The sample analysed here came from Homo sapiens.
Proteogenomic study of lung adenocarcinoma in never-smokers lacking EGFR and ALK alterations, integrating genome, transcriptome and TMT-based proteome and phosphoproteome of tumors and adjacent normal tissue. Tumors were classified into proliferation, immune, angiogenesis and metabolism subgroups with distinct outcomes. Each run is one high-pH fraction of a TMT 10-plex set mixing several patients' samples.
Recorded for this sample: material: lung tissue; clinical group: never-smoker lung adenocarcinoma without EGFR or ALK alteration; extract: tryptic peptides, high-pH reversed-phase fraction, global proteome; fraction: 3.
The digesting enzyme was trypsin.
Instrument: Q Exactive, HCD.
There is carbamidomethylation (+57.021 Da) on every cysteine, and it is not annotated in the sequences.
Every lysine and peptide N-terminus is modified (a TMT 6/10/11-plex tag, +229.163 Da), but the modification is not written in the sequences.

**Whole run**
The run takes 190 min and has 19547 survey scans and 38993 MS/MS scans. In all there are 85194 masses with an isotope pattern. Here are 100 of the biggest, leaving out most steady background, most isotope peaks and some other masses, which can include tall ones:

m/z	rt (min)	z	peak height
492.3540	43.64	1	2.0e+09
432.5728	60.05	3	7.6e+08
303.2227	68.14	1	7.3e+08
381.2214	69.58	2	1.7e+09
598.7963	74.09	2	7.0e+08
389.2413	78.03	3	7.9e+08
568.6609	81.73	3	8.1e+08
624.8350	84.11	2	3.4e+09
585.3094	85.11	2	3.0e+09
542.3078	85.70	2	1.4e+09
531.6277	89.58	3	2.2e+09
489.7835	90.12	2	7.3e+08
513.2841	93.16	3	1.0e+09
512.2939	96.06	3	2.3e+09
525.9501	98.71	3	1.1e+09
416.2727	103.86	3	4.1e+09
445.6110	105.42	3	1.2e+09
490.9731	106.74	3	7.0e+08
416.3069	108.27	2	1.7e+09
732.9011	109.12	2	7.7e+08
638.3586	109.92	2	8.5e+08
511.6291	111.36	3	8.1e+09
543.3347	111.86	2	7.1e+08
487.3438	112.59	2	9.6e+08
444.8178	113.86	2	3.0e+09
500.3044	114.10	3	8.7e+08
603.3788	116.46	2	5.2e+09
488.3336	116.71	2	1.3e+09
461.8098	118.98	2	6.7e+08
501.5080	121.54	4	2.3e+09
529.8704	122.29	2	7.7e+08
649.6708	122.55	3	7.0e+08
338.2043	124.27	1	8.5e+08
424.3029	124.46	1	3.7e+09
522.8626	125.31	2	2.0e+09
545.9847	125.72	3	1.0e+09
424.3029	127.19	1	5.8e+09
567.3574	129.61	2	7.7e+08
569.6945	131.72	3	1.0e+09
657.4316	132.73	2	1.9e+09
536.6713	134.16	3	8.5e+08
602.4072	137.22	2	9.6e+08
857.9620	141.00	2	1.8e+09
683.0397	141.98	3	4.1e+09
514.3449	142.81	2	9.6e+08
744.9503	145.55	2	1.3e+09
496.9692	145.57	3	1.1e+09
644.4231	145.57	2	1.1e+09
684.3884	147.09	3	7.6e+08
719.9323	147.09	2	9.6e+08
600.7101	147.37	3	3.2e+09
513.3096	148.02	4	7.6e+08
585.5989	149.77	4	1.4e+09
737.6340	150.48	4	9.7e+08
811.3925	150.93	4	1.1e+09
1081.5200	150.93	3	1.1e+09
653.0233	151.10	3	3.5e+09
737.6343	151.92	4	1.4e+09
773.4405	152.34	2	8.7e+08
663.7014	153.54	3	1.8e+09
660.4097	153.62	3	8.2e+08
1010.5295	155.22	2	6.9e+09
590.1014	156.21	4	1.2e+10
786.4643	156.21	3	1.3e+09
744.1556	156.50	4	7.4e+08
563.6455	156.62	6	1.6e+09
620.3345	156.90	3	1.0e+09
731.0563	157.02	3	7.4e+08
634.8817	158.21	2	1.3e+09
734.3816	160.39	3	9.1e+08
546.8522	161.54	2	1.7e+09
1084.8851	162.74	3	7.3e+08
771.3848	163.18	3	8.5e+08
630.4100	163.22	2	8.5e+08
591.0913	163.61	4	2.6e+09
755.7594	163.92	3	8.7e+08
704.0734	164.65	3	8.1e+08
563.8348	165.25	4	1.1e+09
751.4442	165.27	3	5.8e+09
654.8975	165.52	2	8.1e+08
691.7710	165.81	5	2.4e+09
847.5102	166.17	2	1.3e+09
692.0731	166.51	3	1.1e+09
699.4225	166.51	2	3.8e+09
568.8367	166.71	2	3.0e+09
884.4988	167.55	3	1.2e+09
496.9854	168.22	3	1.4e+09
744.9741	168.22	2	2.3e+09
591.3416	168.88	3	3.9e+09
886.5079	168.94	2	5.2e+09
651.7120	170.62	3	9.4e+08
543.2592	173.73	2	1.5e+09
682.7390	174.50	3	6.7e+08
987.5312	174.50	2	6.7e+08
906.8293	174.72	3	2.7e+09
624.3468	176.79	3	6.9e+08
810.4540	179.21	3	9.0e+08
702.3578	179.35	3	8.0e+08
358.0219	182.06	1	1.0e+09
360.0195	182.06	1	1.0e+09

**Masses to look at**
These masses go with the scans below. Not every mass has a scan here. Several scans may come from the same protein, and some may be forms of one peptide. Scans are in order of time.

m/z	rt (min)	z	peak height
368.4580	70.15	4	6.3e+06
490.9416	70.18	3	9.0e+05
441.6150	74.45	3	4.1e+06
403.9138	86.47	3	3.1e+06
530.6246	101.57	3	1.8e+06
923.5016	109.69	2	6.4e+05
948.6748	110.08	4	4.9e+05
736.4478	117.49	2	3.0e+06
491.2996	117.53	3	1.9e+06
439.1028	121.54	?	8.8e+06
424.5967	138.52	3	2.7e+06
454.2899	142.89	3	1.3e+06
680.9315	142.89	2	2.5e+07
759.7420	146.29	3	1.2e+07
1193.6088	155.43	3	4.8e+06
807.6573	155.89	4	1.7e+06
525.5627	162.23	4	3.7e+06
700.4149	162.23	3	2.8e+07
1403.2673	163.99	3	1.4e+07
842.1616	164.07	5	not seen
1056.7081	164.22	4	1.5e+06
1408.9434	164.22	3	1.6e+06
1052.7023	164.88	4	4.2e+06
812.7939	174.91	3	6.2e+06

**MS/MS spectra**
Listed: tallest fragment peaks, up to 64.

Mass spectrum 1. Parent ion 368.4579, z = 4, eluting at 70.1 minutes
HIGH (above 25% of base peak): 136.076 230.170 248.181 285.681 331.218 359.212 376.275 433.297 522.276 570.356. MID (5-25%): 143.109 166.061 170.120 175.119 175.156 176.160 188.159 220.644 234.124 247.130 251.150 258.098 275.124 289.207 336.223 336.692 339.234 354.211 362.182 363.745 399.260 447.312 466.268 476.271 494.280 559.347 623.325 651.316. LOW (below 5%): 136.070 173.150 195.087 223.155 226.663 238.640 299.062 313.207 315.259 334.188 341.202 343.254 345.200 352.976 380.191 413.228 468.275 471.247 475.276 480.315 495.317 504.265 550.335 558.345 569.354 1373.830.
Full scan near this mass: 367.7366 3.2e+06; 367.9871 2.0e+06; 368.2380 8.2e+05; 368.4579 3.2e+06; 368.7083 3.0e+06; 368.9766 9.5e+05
Marked peaks: 136.08 (imm. Y) | 195.09 (int. HG) | 223.16 (int. IH-CO) | 230.17 (whole tag) | 247.13 (int. HH-CO) | 251.15 (int. IH) | 275.12 (int. HH) | 285.68 (y3++) | 331.22 (a1) | 354.21 (y4++) | 359.21 (b1) | 362.18 (int. EIH-H2O) | 376.28 (y1) | 380.19 (int. EIH) | 433.30 (y2) | 466.27 (y6-H2O++) | 475.28 (y6++) | 494.28 (a2) | 504.27 (b2-H2O) | 522.28 (b2) | 570.36 (y3) | 623.33 (a3) | 651.32 (b3)
Proposed peptide: EYEIHHGK
Posterior probability: 0.99
Close rivals: n/a
From: DnaJ homolog subfamily C member 10 (DNAJC10, Q8IXB1)

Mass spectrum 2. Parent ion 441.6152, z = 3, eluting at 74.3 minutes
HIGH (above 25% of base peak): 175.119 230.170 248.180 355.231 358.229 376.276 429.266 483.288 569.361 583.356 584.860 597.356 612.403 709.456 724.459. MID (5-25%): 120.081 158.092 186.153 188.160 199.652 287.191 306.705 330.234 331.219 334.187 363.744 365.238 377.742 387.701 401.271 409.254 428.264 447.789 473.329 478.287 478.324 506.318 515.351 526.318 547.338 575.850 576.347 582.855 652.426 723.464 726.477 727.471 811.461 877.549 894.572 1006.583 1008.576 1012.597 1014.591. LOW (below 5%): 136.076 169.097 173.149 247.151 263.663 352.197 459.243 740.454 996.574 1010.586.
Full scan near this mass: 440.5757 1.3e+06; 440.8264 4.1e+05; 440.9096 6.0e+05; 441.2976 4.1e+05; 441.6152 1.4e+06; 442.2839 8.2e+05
Marked peaks: 169.10 (int. AP) | 230.17 (whole tag) | 287.19 (b1) | 306.71 (y3-NH3++) | 330.23 (a2) | 355.23 (y4-NH3++) | 358.23 (b2) | 363.74 (y4++) | 376.28 (y1) | 401.27 (a3) | 429.27 (b3) | 447.79 (y6++) | 515.35 (y2-NH3) | 526.32 (b4) | 569.36 (a5) | 597.36 (b5) | 612.40 (y3-NH3) | 709.46 (y4-NH3) | 726.48 (y4) | 877.55 (y6-NH3) | 894.57 (y6)
Proposed peptide: GAAPAPPRK
Posterior probability: 0.99
Close rivals: n/a
From: Treacle protein (TCOF1, Q13428)

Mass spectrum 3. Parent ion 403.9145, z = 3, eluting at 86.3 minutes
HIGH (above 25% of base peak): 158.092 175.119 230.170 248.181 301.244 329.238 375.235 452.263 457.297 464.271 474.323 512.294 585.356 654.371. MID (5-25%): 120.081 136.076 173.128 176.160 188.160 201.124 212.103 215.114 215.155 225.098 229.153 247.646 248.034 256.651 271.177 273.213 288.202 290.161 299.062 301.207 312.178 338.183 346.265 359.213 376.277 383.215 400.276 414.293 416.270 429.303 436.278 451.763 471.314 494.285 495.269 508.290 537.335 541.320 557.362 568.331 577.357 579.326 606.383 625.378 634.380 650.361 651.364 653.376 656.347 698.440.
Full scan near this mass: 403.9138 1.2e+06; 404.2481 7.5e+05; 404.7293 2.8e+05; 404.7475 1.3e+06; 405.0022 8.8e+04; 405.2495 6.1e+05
Marked peaks: 158.09 (y1-NH3) | 173.13 (int. SL-CO) | 175.12 (y1) | 201.12 (int. SL) | 225.10 (int. HS) | 230.17 (whole tag) | 247.65 (y4-H2O++) | 256.65 (y4++) | 271.18 (y2-NH3) | 288.20 (y2) | 301.24 (a1) | 329.24 (b1) | 338.18 (int. LHS) | 375.24 (y3) | 429.30 (a2) | 457.30 (b2) | 494.29 (y4-H2O) | 495.27 (y4-NH3) | 512.29 (y4) | 557.36 (a3) | 568.33 (b3-NH3) | 585.36 (b3) | 625.38 (y5) | 698.44 (b4)
Proposed peptide: VQQLHSLR
Posterior probability: 0.99
Close rivals: n/a
From: Pleckstrin-2 (PLEK2, Q9NYT0)

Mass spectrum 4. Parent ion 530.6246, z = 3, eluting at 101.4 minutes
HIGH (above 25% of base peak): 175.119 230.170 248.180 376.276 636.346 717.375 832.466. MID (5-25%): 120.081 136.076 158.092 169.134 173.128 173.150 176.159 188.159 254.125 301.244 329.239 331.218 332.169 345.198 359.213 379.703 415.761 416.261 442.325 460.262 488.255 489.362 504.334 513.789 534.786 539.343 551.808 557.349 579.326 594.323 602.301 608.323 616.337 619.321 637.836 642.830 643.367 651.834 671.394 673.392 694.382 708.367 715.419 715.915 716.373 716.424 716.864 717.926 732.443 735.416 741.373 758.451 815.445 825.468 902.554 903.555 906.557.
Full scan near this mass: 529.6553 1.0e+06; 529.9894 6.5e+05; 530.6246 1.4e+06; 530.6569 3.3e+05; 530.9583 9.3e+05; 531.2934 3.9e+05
Marked peaks: 120.08 (imm. F) | 158.09 (y1-NH3) | 175.12 (y1) | 230.17 (whole tag) | 331.22 (a1) | 359.21 (b1) | 379.70 (b4++) | 460.26 (a2) | 488.26 (b2) | 534.79 (b8++) | 551.81 (y10++) | 579.33 (y5) | 602.30 (b3) | 608.32 (b9++) | 616.34 (y11++) | 619.32 (y6-NH3) | 636.35 (y6) | 642.83 (b10-H2O++) | 651.83 (b10++) | 735.42 (y7) | 741.37 (b4-NH3) | 815.45 (y8-NH3) | 832.47 (y8)
Proposed peptide: EENRPVGGFSLR
Posterior probability: 0.99
Close rivals: n/a
From: Pleckstrin-2 (PLEK2, Q9NYT0)

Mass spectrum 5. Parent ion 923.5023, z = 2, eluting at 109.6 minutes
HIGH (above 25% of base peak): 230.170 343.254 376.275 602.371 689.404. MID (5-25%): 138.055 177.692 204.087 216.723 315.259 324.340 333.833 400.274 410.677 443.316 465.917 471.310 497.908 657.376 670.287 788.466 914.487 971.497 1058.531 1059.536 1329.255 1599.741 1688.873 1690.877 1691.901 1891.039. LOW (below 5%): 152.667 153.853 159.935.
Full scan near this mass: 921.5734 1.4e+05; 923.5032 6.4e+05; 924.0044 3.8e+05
Marked peaks: 230.17 (whole tag) | 315.26 (a1) | 343.25 (b1) | 376.28 (y1) | 400.27 (b2) | 443.32 (a3) | 471.31 (b3) | 602.37 (y3) | 657.38 (b5) | 689.40 (y4) | 788.47 (y5) | 914.49 (prec-H2O++) | 971.50 (b9) | 1058.53 (b10) | 1059.54 (b10 iso1)
Proposed peptide: LGAGEGGEASVSPEK
Posterior probability: 0.99
Close rivals: n/a
From: Treacle protein (TCOF1, Q13428)

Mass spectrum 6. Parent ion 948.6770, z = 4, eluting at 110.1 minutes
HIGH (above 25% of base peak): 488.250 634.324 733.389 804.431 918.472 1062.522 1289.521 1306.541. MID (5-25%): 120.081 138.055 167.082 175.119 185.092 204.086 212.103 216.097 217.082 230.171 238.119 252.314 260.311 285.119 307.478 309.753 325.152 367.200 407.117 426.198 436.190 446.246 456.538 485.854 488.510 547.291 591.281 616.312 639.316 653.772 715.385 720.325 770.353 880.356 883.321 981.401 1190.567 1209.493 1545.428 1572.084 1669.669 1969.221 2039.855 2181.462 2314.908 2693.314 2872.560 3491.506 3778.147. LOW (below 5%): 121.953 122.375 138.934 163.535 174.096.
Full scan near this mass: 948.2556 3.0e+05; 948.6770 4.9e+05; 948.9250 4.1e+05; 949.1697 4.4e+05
Marked peaks: 120.08 (imm. F) | 167.08 (int. PS-H2O) | 175.12 (y1) | 185.09 (int. PS) | 212.10 (int. PN) | 216.10 (int. SQ) | 217.08 (int. SE) | 230.17 (whole tag) | 446.25 (b2) | 547.29 (b3) | 591.28 (y5) | 616.31 (b4-H2O) | 634.32 (b4) | 653.77 (y11++) | 715.39 (b5-H2O) | 720.33 (y6) | 733.39 (b5) | 804.43 (b6) | 880.36 (y7) | 918.47 (b7) | 981.40 (y8) | 1062.52 (b9) | 1209.49 (y10) | 1289.52 (y11-NH3) | 1306.54 (y11) | 1669.67 (y14)
Proposed peptide: SETSVANGSQSESSVSTPSASFEPNNTCENSQSR
Posterior probability: 0.90
Close rivals: n/a
From: UBX domain-containing protein 4 (UBXN4, Q92575)

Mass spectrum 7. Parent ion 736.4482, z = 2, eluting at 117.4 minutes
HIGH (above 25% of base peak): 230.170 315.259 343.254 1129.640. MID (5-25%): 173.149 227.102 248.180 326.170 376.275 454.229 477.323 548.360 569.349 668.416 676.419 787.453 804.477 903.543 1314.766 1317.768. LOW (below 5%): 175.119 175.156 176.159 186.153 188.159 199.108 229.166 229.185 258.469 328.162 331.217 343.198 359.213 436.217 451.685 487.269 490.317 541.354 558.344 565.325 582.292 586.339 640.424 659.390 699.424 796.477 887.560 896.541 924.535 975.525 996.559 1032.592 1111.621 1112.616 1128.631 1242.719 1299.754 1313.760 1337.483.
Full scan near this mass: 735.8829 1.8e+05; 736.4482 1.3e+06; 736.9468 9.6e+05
Marked peaks: 199.11 (int. PE-CO) | 227.10 (int. PE) | 230.17 (whole tag) | 315.26 (a1) | 326.17 (int. PEV) | 328.16 (int. QQA) | 343.25 (b1) | 376.28 (y1) | 454.23 (int. PEVQ) | 477.32 (y2) | 541.35 (a3) | 548.36 (y3) | 565.33 (y8++) | 569.35 (b3) | 582.29 (int. PEVQQ) | 640.42 (a4) | 659.39 (y4-NH3) | 668.42 (b4) | 676.42 (y4) | 787.45 (y5-NH3) | 796.48 (b5) | 804.48 (y5) | 896.54 (a6) | 903.54 (y6) | 924.54 (b6) | 1032.59 (y7) | 1111.62 (y8-H2O) | 1112.62 (y8-NH3) | 1129.64 (y8)
Proposed peptide: LPEVQQATK
Posterior probability: 0.99
Close rivals: n/a
From: Treacle protein (TCOF1, Q13428)

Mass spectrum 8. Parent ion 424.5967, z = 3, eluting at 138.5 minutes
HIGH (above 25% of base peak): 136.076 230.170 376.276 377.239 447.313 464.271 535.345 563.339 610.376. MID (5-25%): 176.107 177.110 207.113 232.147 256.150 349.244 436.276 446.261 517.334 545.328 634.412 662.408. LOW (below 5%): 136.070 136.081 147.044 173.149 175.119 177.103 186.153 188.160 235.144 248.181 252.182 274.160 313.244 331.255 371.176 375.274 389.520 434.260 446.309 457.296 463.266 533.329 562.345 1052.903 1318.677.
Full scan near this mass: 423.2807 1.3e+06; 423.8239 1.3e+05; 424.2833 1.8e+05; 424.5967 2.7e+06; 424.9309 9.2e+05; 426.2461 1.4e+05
Marked peaks: 136.08 (imm. Y) | 230.17 (whole tag) | 349.24 (a1) | 376.28 (y1) | 377.24 (b1) | 436.28 (a2) | 446.26 (b2-H2O) | 447.31 (y2) | 464.27 (b2) | 535.35 (a3) | 545.33 (b3-H2O) | 563.34 (b3) | 610.38 (y3) | 634.41 (a4) | 662.41 (b4)
Proposed peptide: FSVVYAK
Posterior probability: 0.98
Close rivals: n/a
From: Alpha-2-HS-glycoprotein (AHSG, P02765)

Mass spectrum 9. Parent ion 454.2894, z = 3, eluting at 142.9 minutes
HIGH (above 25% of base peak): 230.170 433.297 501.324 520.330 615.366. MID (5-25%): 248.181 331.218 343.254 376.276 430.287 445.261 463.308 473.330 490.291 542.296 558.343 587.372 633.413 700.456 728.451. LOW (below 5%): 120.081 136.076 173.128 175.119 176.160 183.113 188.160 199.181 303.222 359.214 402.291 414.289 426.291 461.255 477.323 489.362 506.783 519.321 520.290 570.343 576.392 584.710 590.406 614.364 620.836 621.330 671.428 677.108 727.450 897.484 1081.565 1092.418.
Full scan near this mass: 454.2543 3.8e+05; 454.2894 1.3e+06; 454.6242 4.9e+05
Marked peaks: 230.17 (whole tag) | 303.22 (a1) | 331.22 (b1) | 376.28 (y1) | 402.29 (a2) | 430.29 (b2) | 433.30 (y2) | 473.33 (a3) | 501.32 (b3) | 520.33 (y3) | 587.37 (a4) | 615.37 (b4) | 633.41 (y4) | 700.46 (a5) | 728.45 (b5)
Proposed peptide: TVANLLSGK
Posterior probability: 0.99
Close rivals: n/a
From: Treacle protein (TCOF1, Q13428)

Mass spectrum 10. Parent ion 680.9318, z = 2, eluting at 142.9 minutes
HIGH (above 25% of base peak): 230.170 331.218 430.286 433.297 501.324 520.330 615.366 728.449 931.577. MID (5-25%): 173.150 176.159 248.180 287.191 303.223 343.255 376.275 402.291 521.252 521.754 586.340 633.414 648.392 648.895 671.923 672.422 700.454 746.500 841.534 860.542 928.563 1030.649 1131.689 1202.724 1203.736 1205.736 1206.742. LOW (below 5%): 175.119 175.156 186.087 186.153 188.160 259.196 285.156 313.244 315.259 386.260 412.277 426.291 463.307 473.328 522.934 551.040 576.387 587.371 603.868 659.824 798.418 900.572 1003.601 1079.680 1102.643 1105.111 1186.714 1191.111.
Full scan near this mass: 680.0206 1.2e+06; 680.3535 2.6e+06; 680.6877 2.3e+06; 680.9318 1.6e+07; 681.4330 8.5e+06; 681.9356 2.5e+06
The same neutral mass as scan 9, at another charge and at about the same time. The peaks in common include that scan's b2, b3, b4, b5, y1, y2, y3 and y4.
Marked peaks: 186.09 (int. AN) | 230.17 (whole tag) | 285.16 (int. VAN) | 303.22 (a1) | 331.22 (b1) | 376.28 (y1) | 402.29 (a2) | 412.28 (b2-H2O) | 430.29 (b2) | 433.30 (y2) | 473.33 (a3) | 501.32 (b3) | 520.33 (y3) | 587.37 (a4) | 615.37 (b4) | 633.41 (y4) | 671.92 (prec-H2O++) | 672.42 (prec-NH3++) | 700.45 (a5) | 728.45 (b5) | 746.50 (y5) | 841.53 (b6) | 860.54 (y6) | 900.57 (a7) | 928.56 (b7) | 931.58 (y7) | 1030.65 (y8)
Proposed peptide: TVANLLSGK
Posterior probability: 0.99
Close rivals: n/a
From: Treacle protein (TCOF1, Q13428)

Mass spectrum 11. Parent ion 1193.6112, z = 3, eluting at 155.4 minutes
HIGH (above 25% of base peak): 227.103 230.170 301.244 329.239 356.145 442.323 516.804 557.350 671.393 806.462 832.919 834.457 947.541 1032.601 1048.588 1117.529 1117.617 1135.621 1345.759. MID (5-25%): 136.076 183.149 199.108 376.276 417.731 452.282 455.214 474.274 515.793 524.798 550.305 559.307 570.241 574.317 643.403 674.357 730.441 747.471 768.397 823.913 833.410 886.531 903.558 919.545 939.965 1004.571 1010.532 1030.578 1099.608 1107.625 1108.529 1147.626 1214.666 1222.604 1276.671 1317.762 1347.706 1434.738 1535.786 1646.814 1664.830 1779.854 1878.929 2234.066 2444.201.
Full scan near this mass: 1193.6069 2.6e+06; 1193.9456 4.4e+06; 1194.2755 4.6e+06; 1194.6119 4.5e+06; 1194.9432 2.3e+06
Marked peaks: 136.08 (imm. Y) | 199.11 (int. PE-CO) | 227.10 (int. PE) | 230.17 (whole tag) | 301.24 (a1) | 329.24 (b1) | 356.15 (int. PEE) | 376.28 (y1) | 442.32 (b2) | 452.28 (y6++) | 455.21 (int. PEEV) | 516.80 (y7++) | 557.35 (b3) | 570.24 (int. PEEVD) | 574.32 (y8++) | 643.40 (y3-NH3) | 671.39 (b4) | 674.36 (y10++) | 730.44 (y4-NH3) | 747.47 (y4) | 768.40 (y12++) | 806.46 (a5) | 823.91 (y13-H2O++) | 832.92 (y13++) | 834.46 (b5) | 886.53 (y6-NH3) | 903.56 (y6) | 919.55 (a6) | 939.97 (y15++) | 947.54 (b6) | 1030.58 (b7-H2O) | 1032.60 (y7) | 1048.59 (b7) | 1107.63 (a8) | 1108.53 (y18-H2O++) | 1117.53 (y18++) | 1117.62 (b8-H2O) | 1135.62 (b8) | 1147.63 (y8) | 1214.67 (b9-H2O) | 1222.60 (y20++) | 1276.67 (y9) | 1317.76 (a10) | 1345.76 (b10) | 1347.71 (y10) | 1434.74 (y11) | 1535.79 (y12) | 1646.81 (y13-H2O) | 1664.83 (y13) | 1779.85 (y14) | 1878.93 (y15) | 2234.07 (y18) | 2444.20 (y20)
Proposed peptide: VLDNYLTSPLPEEVDETSAEDEGVSQRK
Posterior probability: 0.99
Close rivals: n/a
From: Chloride intracellular channel protein 1 (CLIC1, O00299)

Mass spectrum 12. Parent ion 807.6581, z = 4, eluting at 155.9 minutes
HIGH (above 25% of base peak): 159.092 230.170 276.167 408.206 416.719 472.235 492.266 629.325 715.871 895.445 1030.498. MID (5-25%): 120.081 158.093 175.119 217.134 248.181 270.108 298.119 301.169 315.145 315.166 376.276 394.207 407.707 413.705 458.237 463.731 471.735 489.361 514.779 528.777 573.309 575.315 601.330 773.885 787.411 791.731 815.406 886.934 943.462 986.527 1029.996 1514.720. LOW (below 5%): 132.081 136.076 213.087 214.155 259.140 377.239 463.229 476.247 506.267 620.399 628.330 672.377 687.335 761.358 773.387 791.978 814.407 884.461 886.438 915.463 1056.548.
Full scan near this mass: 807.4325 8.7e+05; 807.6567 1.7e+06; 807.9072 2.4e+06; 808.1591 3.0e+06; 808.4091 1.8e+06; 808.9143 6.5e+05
Marked peaks: 120.08 (imm. F) | 158.09 (y1-NH3) | 159.09 (imm. W) | 175.12 (y1) | 213.09 (int. DP) | 230.17 (whole tag) | 259.14 (y2-NH3) | 270.11 (int. PGD) | 276.17 (y2) | 315.15 (int. WQ) | 315.17 (b3++) | 377.24 (b1) | 408.21 (b4++) | 458.24 (y4-H2O) | 463.23 (b5-H2O++) | 472.24 (b5++) | 476.25 (y4) | 492.27 (b2) | 528.78 (b6++) | 575.32 (y5) | 601.33 (a3) | 629.33 (b3) | 715.87 (y13++) | 773.39 (y14++) | 773.89 (y14++ iso1) | 787.41 (a4) | 815.41 (b4) | 886.44 (y16-H2O++) | 886.93 (y16-NH3++) | 895.45 (y16++) | 915.46 (a5) | 943.46 (b5) | 986.53 (y9) | 1030.00 (y19++) | 1030.50 (y19++ iso1) | 1056.55 (b6)
Proposed peptide: FDHWQILPGDPFDNSSRPSQVVAETR
Posterior probability: 0.99
Close rivals: n/a
From: Elongation factor 2 (EEF2, P13639)

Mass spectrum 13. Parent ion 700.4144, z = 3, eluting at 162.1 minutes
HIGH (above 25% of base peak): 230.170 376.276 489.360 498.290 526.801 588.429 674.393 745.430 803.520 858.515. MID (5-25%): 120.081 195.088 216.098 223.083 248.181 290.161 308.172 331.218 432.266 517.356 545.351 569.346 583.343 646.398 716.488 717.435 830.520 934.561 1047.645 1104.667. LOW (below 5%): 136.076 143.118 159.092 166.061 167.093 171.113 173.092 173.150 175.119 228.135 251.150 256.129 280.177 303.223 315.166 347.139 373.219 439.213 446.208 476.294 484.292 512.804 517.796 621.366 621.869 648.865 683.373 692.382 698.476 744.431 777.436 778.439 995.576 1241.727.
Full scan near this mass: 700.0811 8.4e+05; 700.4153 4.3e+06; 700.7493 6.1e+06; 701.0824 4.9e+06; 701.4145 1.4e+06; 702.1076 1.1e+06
Marked peaks: 143.12 (int. GL-CO) | 167.09 (int. HG-CO) | 171.11 (int. GL) | 195.09 (int. HG) | 216.10 (int. SQ) | 228.14 (int. QV) | 230.17 (whole tag) | 251.15 (int. IH) | 303.22 (a1) | 308.17 (int. IHG) | 315.17 (int. SQV) | 331.22 (b1) | 347.14 (int. MSQ) | 376.28 (y1) | 432.27 (b2) | 439.21 (int. HGLM) | 446.21 (int. MSQV) | 489.36 (y2) | 498.29 (b7++) | 517.36 (a3) | 517.80 (b8-H2O++) | 526.80 (b8++) | 545.35 (b3) | 583.34 (b9++) | 588.43 (y3) | 621.37 (y9++) | 621.87 (y9++ iso1) | 646.40 (a4) | 648.87 (b10++) | 674.39 (b4) | 683.37 (b11-H2O++) | 692.38 (b11++) | 698.48 (y4-H2O) | 716.49 (y4) | 717.44 (a5) | 745.43 (b5) | 803.52 (y5) | 830.52 (a6) | 858.52 (b6) | 934.56 (y6) | 995.58 (b7) | 1047.65 (y7) | 1104.67 (y8) | 1241.73 (y9)
Proposed peptide: TTIEAIHGLMSQVIK
Posterior probability: 0.99
Close rivals: n/a
From: COP9 signalosome complex subunit 5 (COPS5, Q92905)

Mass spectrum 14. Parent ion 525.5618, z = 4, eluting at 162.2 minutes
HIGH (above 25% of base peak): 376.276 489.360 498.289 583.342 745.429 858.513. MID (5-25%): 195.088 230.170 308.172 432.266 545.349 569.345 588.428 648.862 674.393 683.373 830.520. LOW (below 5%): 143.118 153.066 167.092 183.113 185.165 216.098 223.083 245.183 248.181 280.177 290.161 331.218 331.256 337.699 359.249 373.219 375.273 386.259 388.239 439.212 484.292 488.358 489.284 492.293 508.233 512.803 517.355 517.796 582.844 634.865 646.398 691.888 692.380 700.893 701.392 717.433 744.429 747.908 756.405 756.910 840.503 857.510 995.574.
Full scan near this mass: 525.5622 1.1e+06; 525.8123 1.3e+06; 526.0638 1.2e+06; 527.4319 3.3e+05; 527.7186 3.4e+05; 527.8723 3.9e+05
The same neutral mass as scan 13, in a different charge state and at about the same time. Recurring here: scan 13's b7, b7++, b9++, b10++, b11++, y1, y2 and y3.
Marked peaks: 167.09 (int. HG-CO) | 195.09 (int. HG) | 216.10 (int. SQ) | 230.17 (whole tag) | 245.18 (y2++) | 308.17 (int. IHG) | 331.22 (b1) | 359.25 (y1-NH3) | 376.28 (y1) | 432.27 (b2) | 439.21 (int. HGLM) | 489.28 (b7-H2O++) | 489.36 (y2) | 498.29 (b7++) | 517.36 (a3) | 517.80 (b8-H2O++) | 545.35 (b3) | 583.34 (b9++) | 588.43 (y3) | 646.40 (a4) | 648.86 (b10++) | 674.39 (b4) | 683.37 (b11-H2O++) | 692.38 (b11++) | 717.43 (a5) | 745.43 (b5) | 756.41 (b12++) | 756.91 (b12++ iso1) | 830.52 (a6) | 840.50 (b6-H2O) | 858.51 (b6) | 995.57 (b7)
Proposed peptide: TTIEAIHGLMSQVIK
Posterior probability: 0.99
Close rivals: n/a
From: COP9 signalosome complex subunit 5 (COPS5, Q92905)

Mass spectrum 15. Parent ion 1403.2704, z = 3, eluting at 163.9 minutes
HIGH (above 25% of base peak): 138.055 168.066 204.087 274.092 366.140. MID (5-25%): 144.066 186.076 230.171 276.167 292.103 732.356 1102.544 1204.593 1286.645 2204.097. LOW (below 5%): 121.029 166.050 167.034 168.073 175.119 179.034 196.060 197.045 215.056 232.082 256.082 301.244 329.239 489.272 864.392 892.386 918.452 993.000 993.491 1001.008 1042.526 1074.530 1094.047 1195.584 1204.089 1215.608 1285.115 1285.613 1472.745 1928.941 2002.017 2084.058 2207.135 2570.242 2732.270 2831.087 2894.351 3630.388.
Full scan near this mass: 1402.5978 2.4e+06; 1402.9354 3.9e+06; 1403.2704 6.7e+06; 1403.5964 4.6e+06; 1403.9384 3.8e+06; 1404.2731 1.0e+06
Marked peaks: 138.06 (HexNAc fragment) | 144.07 (HexNAc fragment) | 168.07 (HexNAc-2H2O) | 175.12 (y1) | 186.08 (HexNAc-H2O) | 204.09 (HexNAc) | 230.17 (whole tag) | 274.09 (NeuAc-H2O) | 276.17 (y2) | 292.10 (NeuAc) | 301.24 (a1) | 329.24 (b1) | 366.14 (HexHexNAc) | 489.27 (b2) | 732.36 (b4) | 864.39 (a5) | 892.39 (b5) | 1001.01 (Y0++) | 1102.54 (Y1++) | 1204.09 (Y2++) | 1204.59 (Y2++ iso1) | 1215.61 (b8) | 1285.12 (Y3++) | 1285.61 (Y3++ iso1) | 1286.65 (b9) | 2204.10 (Y1)
Proposed peptide: VCQDCPLLAPLN[Glycan:HexNAc4Hex5NeuAc2]DTR at M+2
Posterior probability: 0.90
Close rivals: n/a
From: Alpha-2-HS-glycoprotein (AHSG, P02765)

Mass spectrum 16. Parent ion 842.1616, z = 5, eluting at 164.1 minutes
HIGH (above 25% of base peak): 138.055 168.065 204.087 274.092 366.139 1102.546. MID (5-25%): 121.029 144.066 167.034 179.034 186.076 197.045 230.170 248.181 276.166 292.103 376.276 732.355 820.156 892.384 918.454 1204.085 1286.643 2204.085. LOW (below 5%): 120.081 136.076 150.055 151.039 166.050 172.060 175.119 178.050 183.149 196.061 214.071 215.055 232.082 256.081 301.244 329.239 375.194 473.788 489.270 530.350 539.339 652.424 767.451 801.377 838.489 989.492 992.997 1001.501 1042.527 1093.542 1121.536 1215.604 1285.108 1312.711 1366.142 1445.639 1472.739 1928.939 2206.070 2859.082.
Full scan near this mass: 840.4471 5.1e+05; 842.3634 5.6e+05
Marked peaks: 138.06 (HexNAc fragment) | 144.07 (HexNAc fragment) | 168.07 (HexNAc-2H2O) | 175.12 (y1) | 186.08 (HexNAc-H2O) | 204.09 (HexNAc) | 230.17 (whole tag) | 274.09 (NeuAc-H2O) | 276.17 (y2) | 292.10 (NeuAc) | 301.24 (a1) | 329.24 (b1) | 366.14 (HexHexNAc) | 489.27 (b2) | 732.36 (b4) | 892.38 (b5) | 1102.55 (Y1++) | 1204.09 (Y2++) | 1215.60 (b8) | 1285.11 (Y3++) | 1286.64 (b9) | 1366.14 (Y4++) | 2204.09 (Y1)
Proposed peptide: VCQDCPLLAPLN[Glycan:HexNAc4Hex5NeuAc2]DTR at M+1
Posterior probability: 0.90
Close rivals: n/a
From: Alpha-2-HS-glycoprotein (AHSG, P02765)

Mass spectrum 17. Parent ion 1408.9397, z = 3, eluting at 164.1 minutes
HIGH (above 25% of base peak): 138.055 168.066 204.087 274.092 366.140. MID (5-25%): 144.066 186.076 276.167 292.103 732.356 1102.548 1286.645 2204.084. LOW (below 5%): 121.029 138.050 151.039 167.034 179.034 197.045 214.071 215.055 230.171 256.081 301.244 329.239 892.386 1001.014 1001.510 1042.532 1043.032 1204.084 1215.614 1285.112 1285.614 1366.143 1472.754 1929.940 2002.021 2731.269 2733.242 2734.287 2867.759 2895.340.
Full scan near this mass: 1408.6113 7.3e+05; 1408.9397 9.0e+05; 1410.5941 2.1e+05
Marked peaks: 138.06 (HexNAc fragment) | 144.07 (HexNAc fragment) | 168.07 (HexNAc-2H2O) | 186.08 (HexNAc-H2O) | 204.09 (HexNAc) | 230.17 (whole tag) | 276.17 (y2) | 301.24 (a1) | 329.24 (b1) | 366.14 (HexHexNAc) | 732.36 (b4) | 892.39 (b5) | 1001.01 (Y0++) | 1001.51 (Y0++ iso1) | 1102.55 (Y1++) | 1204.08 (Y2++) | 1215.61 (b8) | 1285.11 (Y3++) | 1285.61 (Y3++ iso1) | 1286.65 (b9) | 1366.14 (Y4++) | 2204.08 (Y1) | 2731.27 (Y4)
Proposed peptide: VCQDCPLLAPLNDTR with an N-glycan of about 2223 Da, composition not settled, taking the precursor as the M+1 isotope peak
Posterior probability: 0.90
Close rivals: n/a
From: Alpha-2-HS-glycoprotein (AHSG, P02765)

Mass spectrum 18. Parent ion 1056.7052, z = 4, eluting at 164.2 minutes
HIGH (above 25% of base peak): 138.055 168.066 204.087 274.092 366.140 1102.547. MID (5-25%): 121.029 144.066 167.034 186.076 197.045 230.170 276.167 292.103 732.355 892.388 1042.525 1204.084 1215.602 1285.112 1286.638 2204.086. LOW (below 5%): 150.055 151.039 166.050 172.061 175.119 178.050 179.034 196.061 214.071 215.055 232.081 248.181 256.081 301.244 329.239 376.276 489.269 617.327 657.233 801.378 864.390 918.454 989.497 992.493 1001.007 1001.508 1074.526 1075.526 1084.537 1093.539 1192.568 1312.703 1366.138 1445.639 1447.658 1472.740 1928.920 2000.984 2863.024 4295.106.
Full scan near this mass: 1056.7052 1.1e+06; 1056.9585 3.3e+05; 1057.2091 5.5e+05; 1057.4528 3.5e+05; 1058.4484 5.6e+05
Marked peaks: 138.06 (HexNAc fragment) | 144.07 (HexNAc fragment) | 168.07 (HexNAc-2H2O) | 175.12 (y1) | 186.08 (HexNAc-H2O) | 204.09 (HexNAc) | 230.17 (whole tag) | 276.17 (y2) | 301.24 (a1) | 329.24 (b1) | 366.14 (HexHexNAc) | 489.27 (b2) | 617.33 (b3) | 732.36 (b4) | 864.39 (a5) | 892.39 (b5) | 1001.01 (Y0++) | 1001.51 (Y0++ iso1) | 1102.55 (Y1++) | 1204.08 (Y2++) | 1215.60 (b8) | 1285.11 (Y3++) | 1286.64 (b9) | 1366.14 (Y4++) | 2204.09 (Y1)
Proposed peptide: VCQDCPLLAPLNDTR carrying about 2223 Da of N-glycan of unsettled composition
Posterior probability: 0.90
Close rivals: n/a
From: Alpha-2-HS-glycoprotein (AHSG, P02765)

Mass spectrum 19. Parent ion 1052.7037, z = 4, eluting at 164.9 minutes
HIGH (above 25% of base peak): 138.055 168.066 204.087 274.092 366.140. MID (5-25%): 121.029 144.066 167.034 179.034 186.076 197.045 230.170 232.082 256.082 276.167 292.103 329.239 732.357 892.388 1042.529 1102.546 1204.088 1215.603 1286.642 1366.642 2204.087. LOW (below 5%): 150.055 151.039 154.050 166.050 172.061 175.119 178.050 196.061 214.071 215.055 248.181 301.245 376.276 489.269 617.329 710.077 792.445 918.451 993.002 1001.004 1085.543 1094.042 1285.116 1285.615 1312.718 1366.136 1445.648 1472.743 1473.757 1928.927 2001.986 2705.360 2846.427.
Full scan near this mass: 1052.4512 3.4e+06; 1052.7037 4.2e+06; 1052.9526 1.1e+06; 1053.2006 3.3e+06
Marked peaks: 138.06 (HexNAc fragment) | 144.07 (HexNAc fragment) | 168.07 (HexNAc-2H2O) | 175.12 (y1) | 186.08 (HexNAc-H2O) | 204.09 (HexNAc) | 230.17 (whole tag) | 274.09 (NeuAc-H2O) | 276.17 (y2) | 292.10 (NeuAc) | 301.25 (a1) | 329.24 (b1) | 366.14 (HexHexNAc) | 489.27 (b2) | 617.33 (b3) | 732.36 (b4) | 892.39 (b5) | 1001.00 (Y0++) | 1102.55 (Y1++) | 1204.09 (Y2++) | 1215.60 (b8) | 1285.12 (Y3++) | 1285.62 (Y3++ iso1) | 1286.64 (b9) | 1366.14 (Y4++) | 1366.64 (Y4++ iso1) | 2204.09 (Y1)
Proposed peptide: VCQDCPLLAPLN[Glycan:HexNAc4Hex5NeuAc2]DTR at M+2
Posterior probability: 0.90
Close rivals: n/a
From: Alpha-2-HS-glycoprotein (AHSG, P02765)

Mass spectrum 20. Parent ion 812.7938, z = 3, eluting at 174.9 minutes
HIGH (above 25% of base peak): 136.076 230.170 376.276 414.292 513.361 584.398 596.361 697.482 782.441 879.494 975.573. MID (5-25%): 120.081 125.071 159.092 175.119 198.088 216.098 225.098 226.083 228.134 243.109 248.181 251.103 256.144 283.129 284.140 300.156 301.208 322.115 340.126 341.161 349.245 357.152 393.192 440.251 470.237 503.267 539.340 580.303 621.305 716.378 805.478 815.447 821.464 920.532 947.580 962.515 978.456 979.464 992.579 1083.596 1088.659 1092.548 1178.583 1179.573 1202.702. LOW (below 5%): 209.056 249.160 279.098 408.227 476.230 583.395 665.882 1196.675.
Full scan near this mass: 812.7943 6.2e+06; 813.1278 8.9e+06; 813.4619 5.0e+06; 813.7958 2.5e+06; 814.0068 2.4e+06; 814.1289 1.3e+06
Marked peaks: 136.08 (imm. Y) | 159.09 (imm. W) | 228.13 (int. IN) | 230.17 (whole tag) | 243.11 (int. NQ) | 251.10 (int. DY-CO) | 256.14 (int. PW-CO) | 279.10 (int. DY) | 284.14 (int. PW) | 300.16 (int. AID) | 301.21 (b1) | 341.16 (int. PWG) | 357.15 (int. NQN) | 376.28 (y1) | 414.29 (b2) | 440.25 (y5++) | 470.24 (int. INQN) | 513.36 (b3) | 539.34 (y2) | 584.40 (b4) | 596.36 (y3) | 697.48 (b5) | 782.44 (y4) | 879.49 (y5) | 947.58 (a7) | 962.52 (y14++) | 975.57 (b7) | 992.58 (y6) | 1088.66 (b8) | 1202.70 (b9)
Proposed peptide: ALVAIDYINQNLPWGYK
Posterior probability: 0.99
Close rivals: n/a
From: Alpha-2-HS-glycoprotein (AHSG, P02765)

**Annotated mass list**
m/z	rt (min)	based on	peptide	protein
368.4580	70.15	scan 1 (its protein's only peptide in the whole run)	EYEIHHGK	DNAJC10 (rests on one peptide)
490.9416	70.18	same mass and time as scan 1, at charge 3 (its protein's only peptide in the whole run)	EYEIHHGK	DNAJC10 (rests on one peptide)
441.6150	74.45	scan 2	GAAPAPPRK	TCOF1
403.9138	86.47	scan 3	VQQLHSLR	PLEK2
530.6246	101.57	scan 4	EENRPVGGFSLR	PLEK2
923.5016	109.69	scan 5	LGAGEGGEASVSPEK	TCOF1
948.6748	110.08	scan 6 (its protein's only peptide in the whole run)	SETSVANGSQSESSVSTPSASFEPNNTCENSQSR	UBXN4 (rests on one peptide)
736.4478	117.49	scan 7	LPEVQQATK	TCOF1
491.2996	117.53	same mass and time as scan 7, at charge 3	LPEVQQATK	TCOF1
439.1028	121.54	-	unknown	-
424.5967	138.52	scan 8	FSVVYAK	AHSG
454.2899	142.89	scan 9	TVANLLSGK	TCOF1
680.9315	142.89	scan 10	TVANLLSGK	TCOF1
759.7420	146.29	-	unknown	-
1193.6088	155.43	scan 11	VLDNYLTSPLPEEVDETSAEDEGVSQRK	CLIC1
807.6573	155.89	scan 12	FDHWQILPGDPFDNSSRPSQVVAETR	EEF2
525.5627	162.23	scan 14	TTIEAIHGLMSQVIK	COPS5
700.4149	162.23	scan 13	TTIEAIHGLMSQVIK	COPS5
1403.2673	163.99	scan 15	VCQDCPLLAPLN[Glycan:HexNAc4Hex5NeuAc2]DTR at M+2	AHSG
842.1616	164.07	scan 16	VCQDCPLLAPLN[Glycan:HexNAc4Hex5NeuAc2]DTR at M+1	AHSG
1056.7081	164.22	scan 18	VCQDCPLLAPLNDTR plus an N-glycan near 2223 Da; its composition is open	AHSG
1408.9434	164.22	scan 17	VCQDCPLLAPLNDTR plus an N-glycan near 2223 Da; its composition is open, taking the precursor as the M+1 isotope peak	AHSG
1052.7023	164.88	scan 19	VCQDCPLLAPLN[Glycan:HexNAc4Hex5NeuAc2]DTR at M+2	AHSG
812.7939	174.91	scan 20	ALVAIDYINQNLPWGYK	AHSG

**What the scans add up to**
- Scans 2, 5, 7, 9 and 10: 4 peptides of Treacle protein (TCOF1, Q13428). These scans cover residues 147-155, 450-458, 1130-1138 and 1367-1381 of its 1488 residues.
- Scans 3 and 4: 2 peptides of Pleckstrin-2 (PLEK2, Q9NYT0). These scans cover residues 111-118 and 286-297 of its 353 residues.
- Scans 8, 15, 16, 17, 18, 19 and 20: 3 peptides of Alpha-2-HS-glycoprotein (AHSG, P02765). These scans cover residues 41-57, 125-131 and 145-159 of its 367 residues.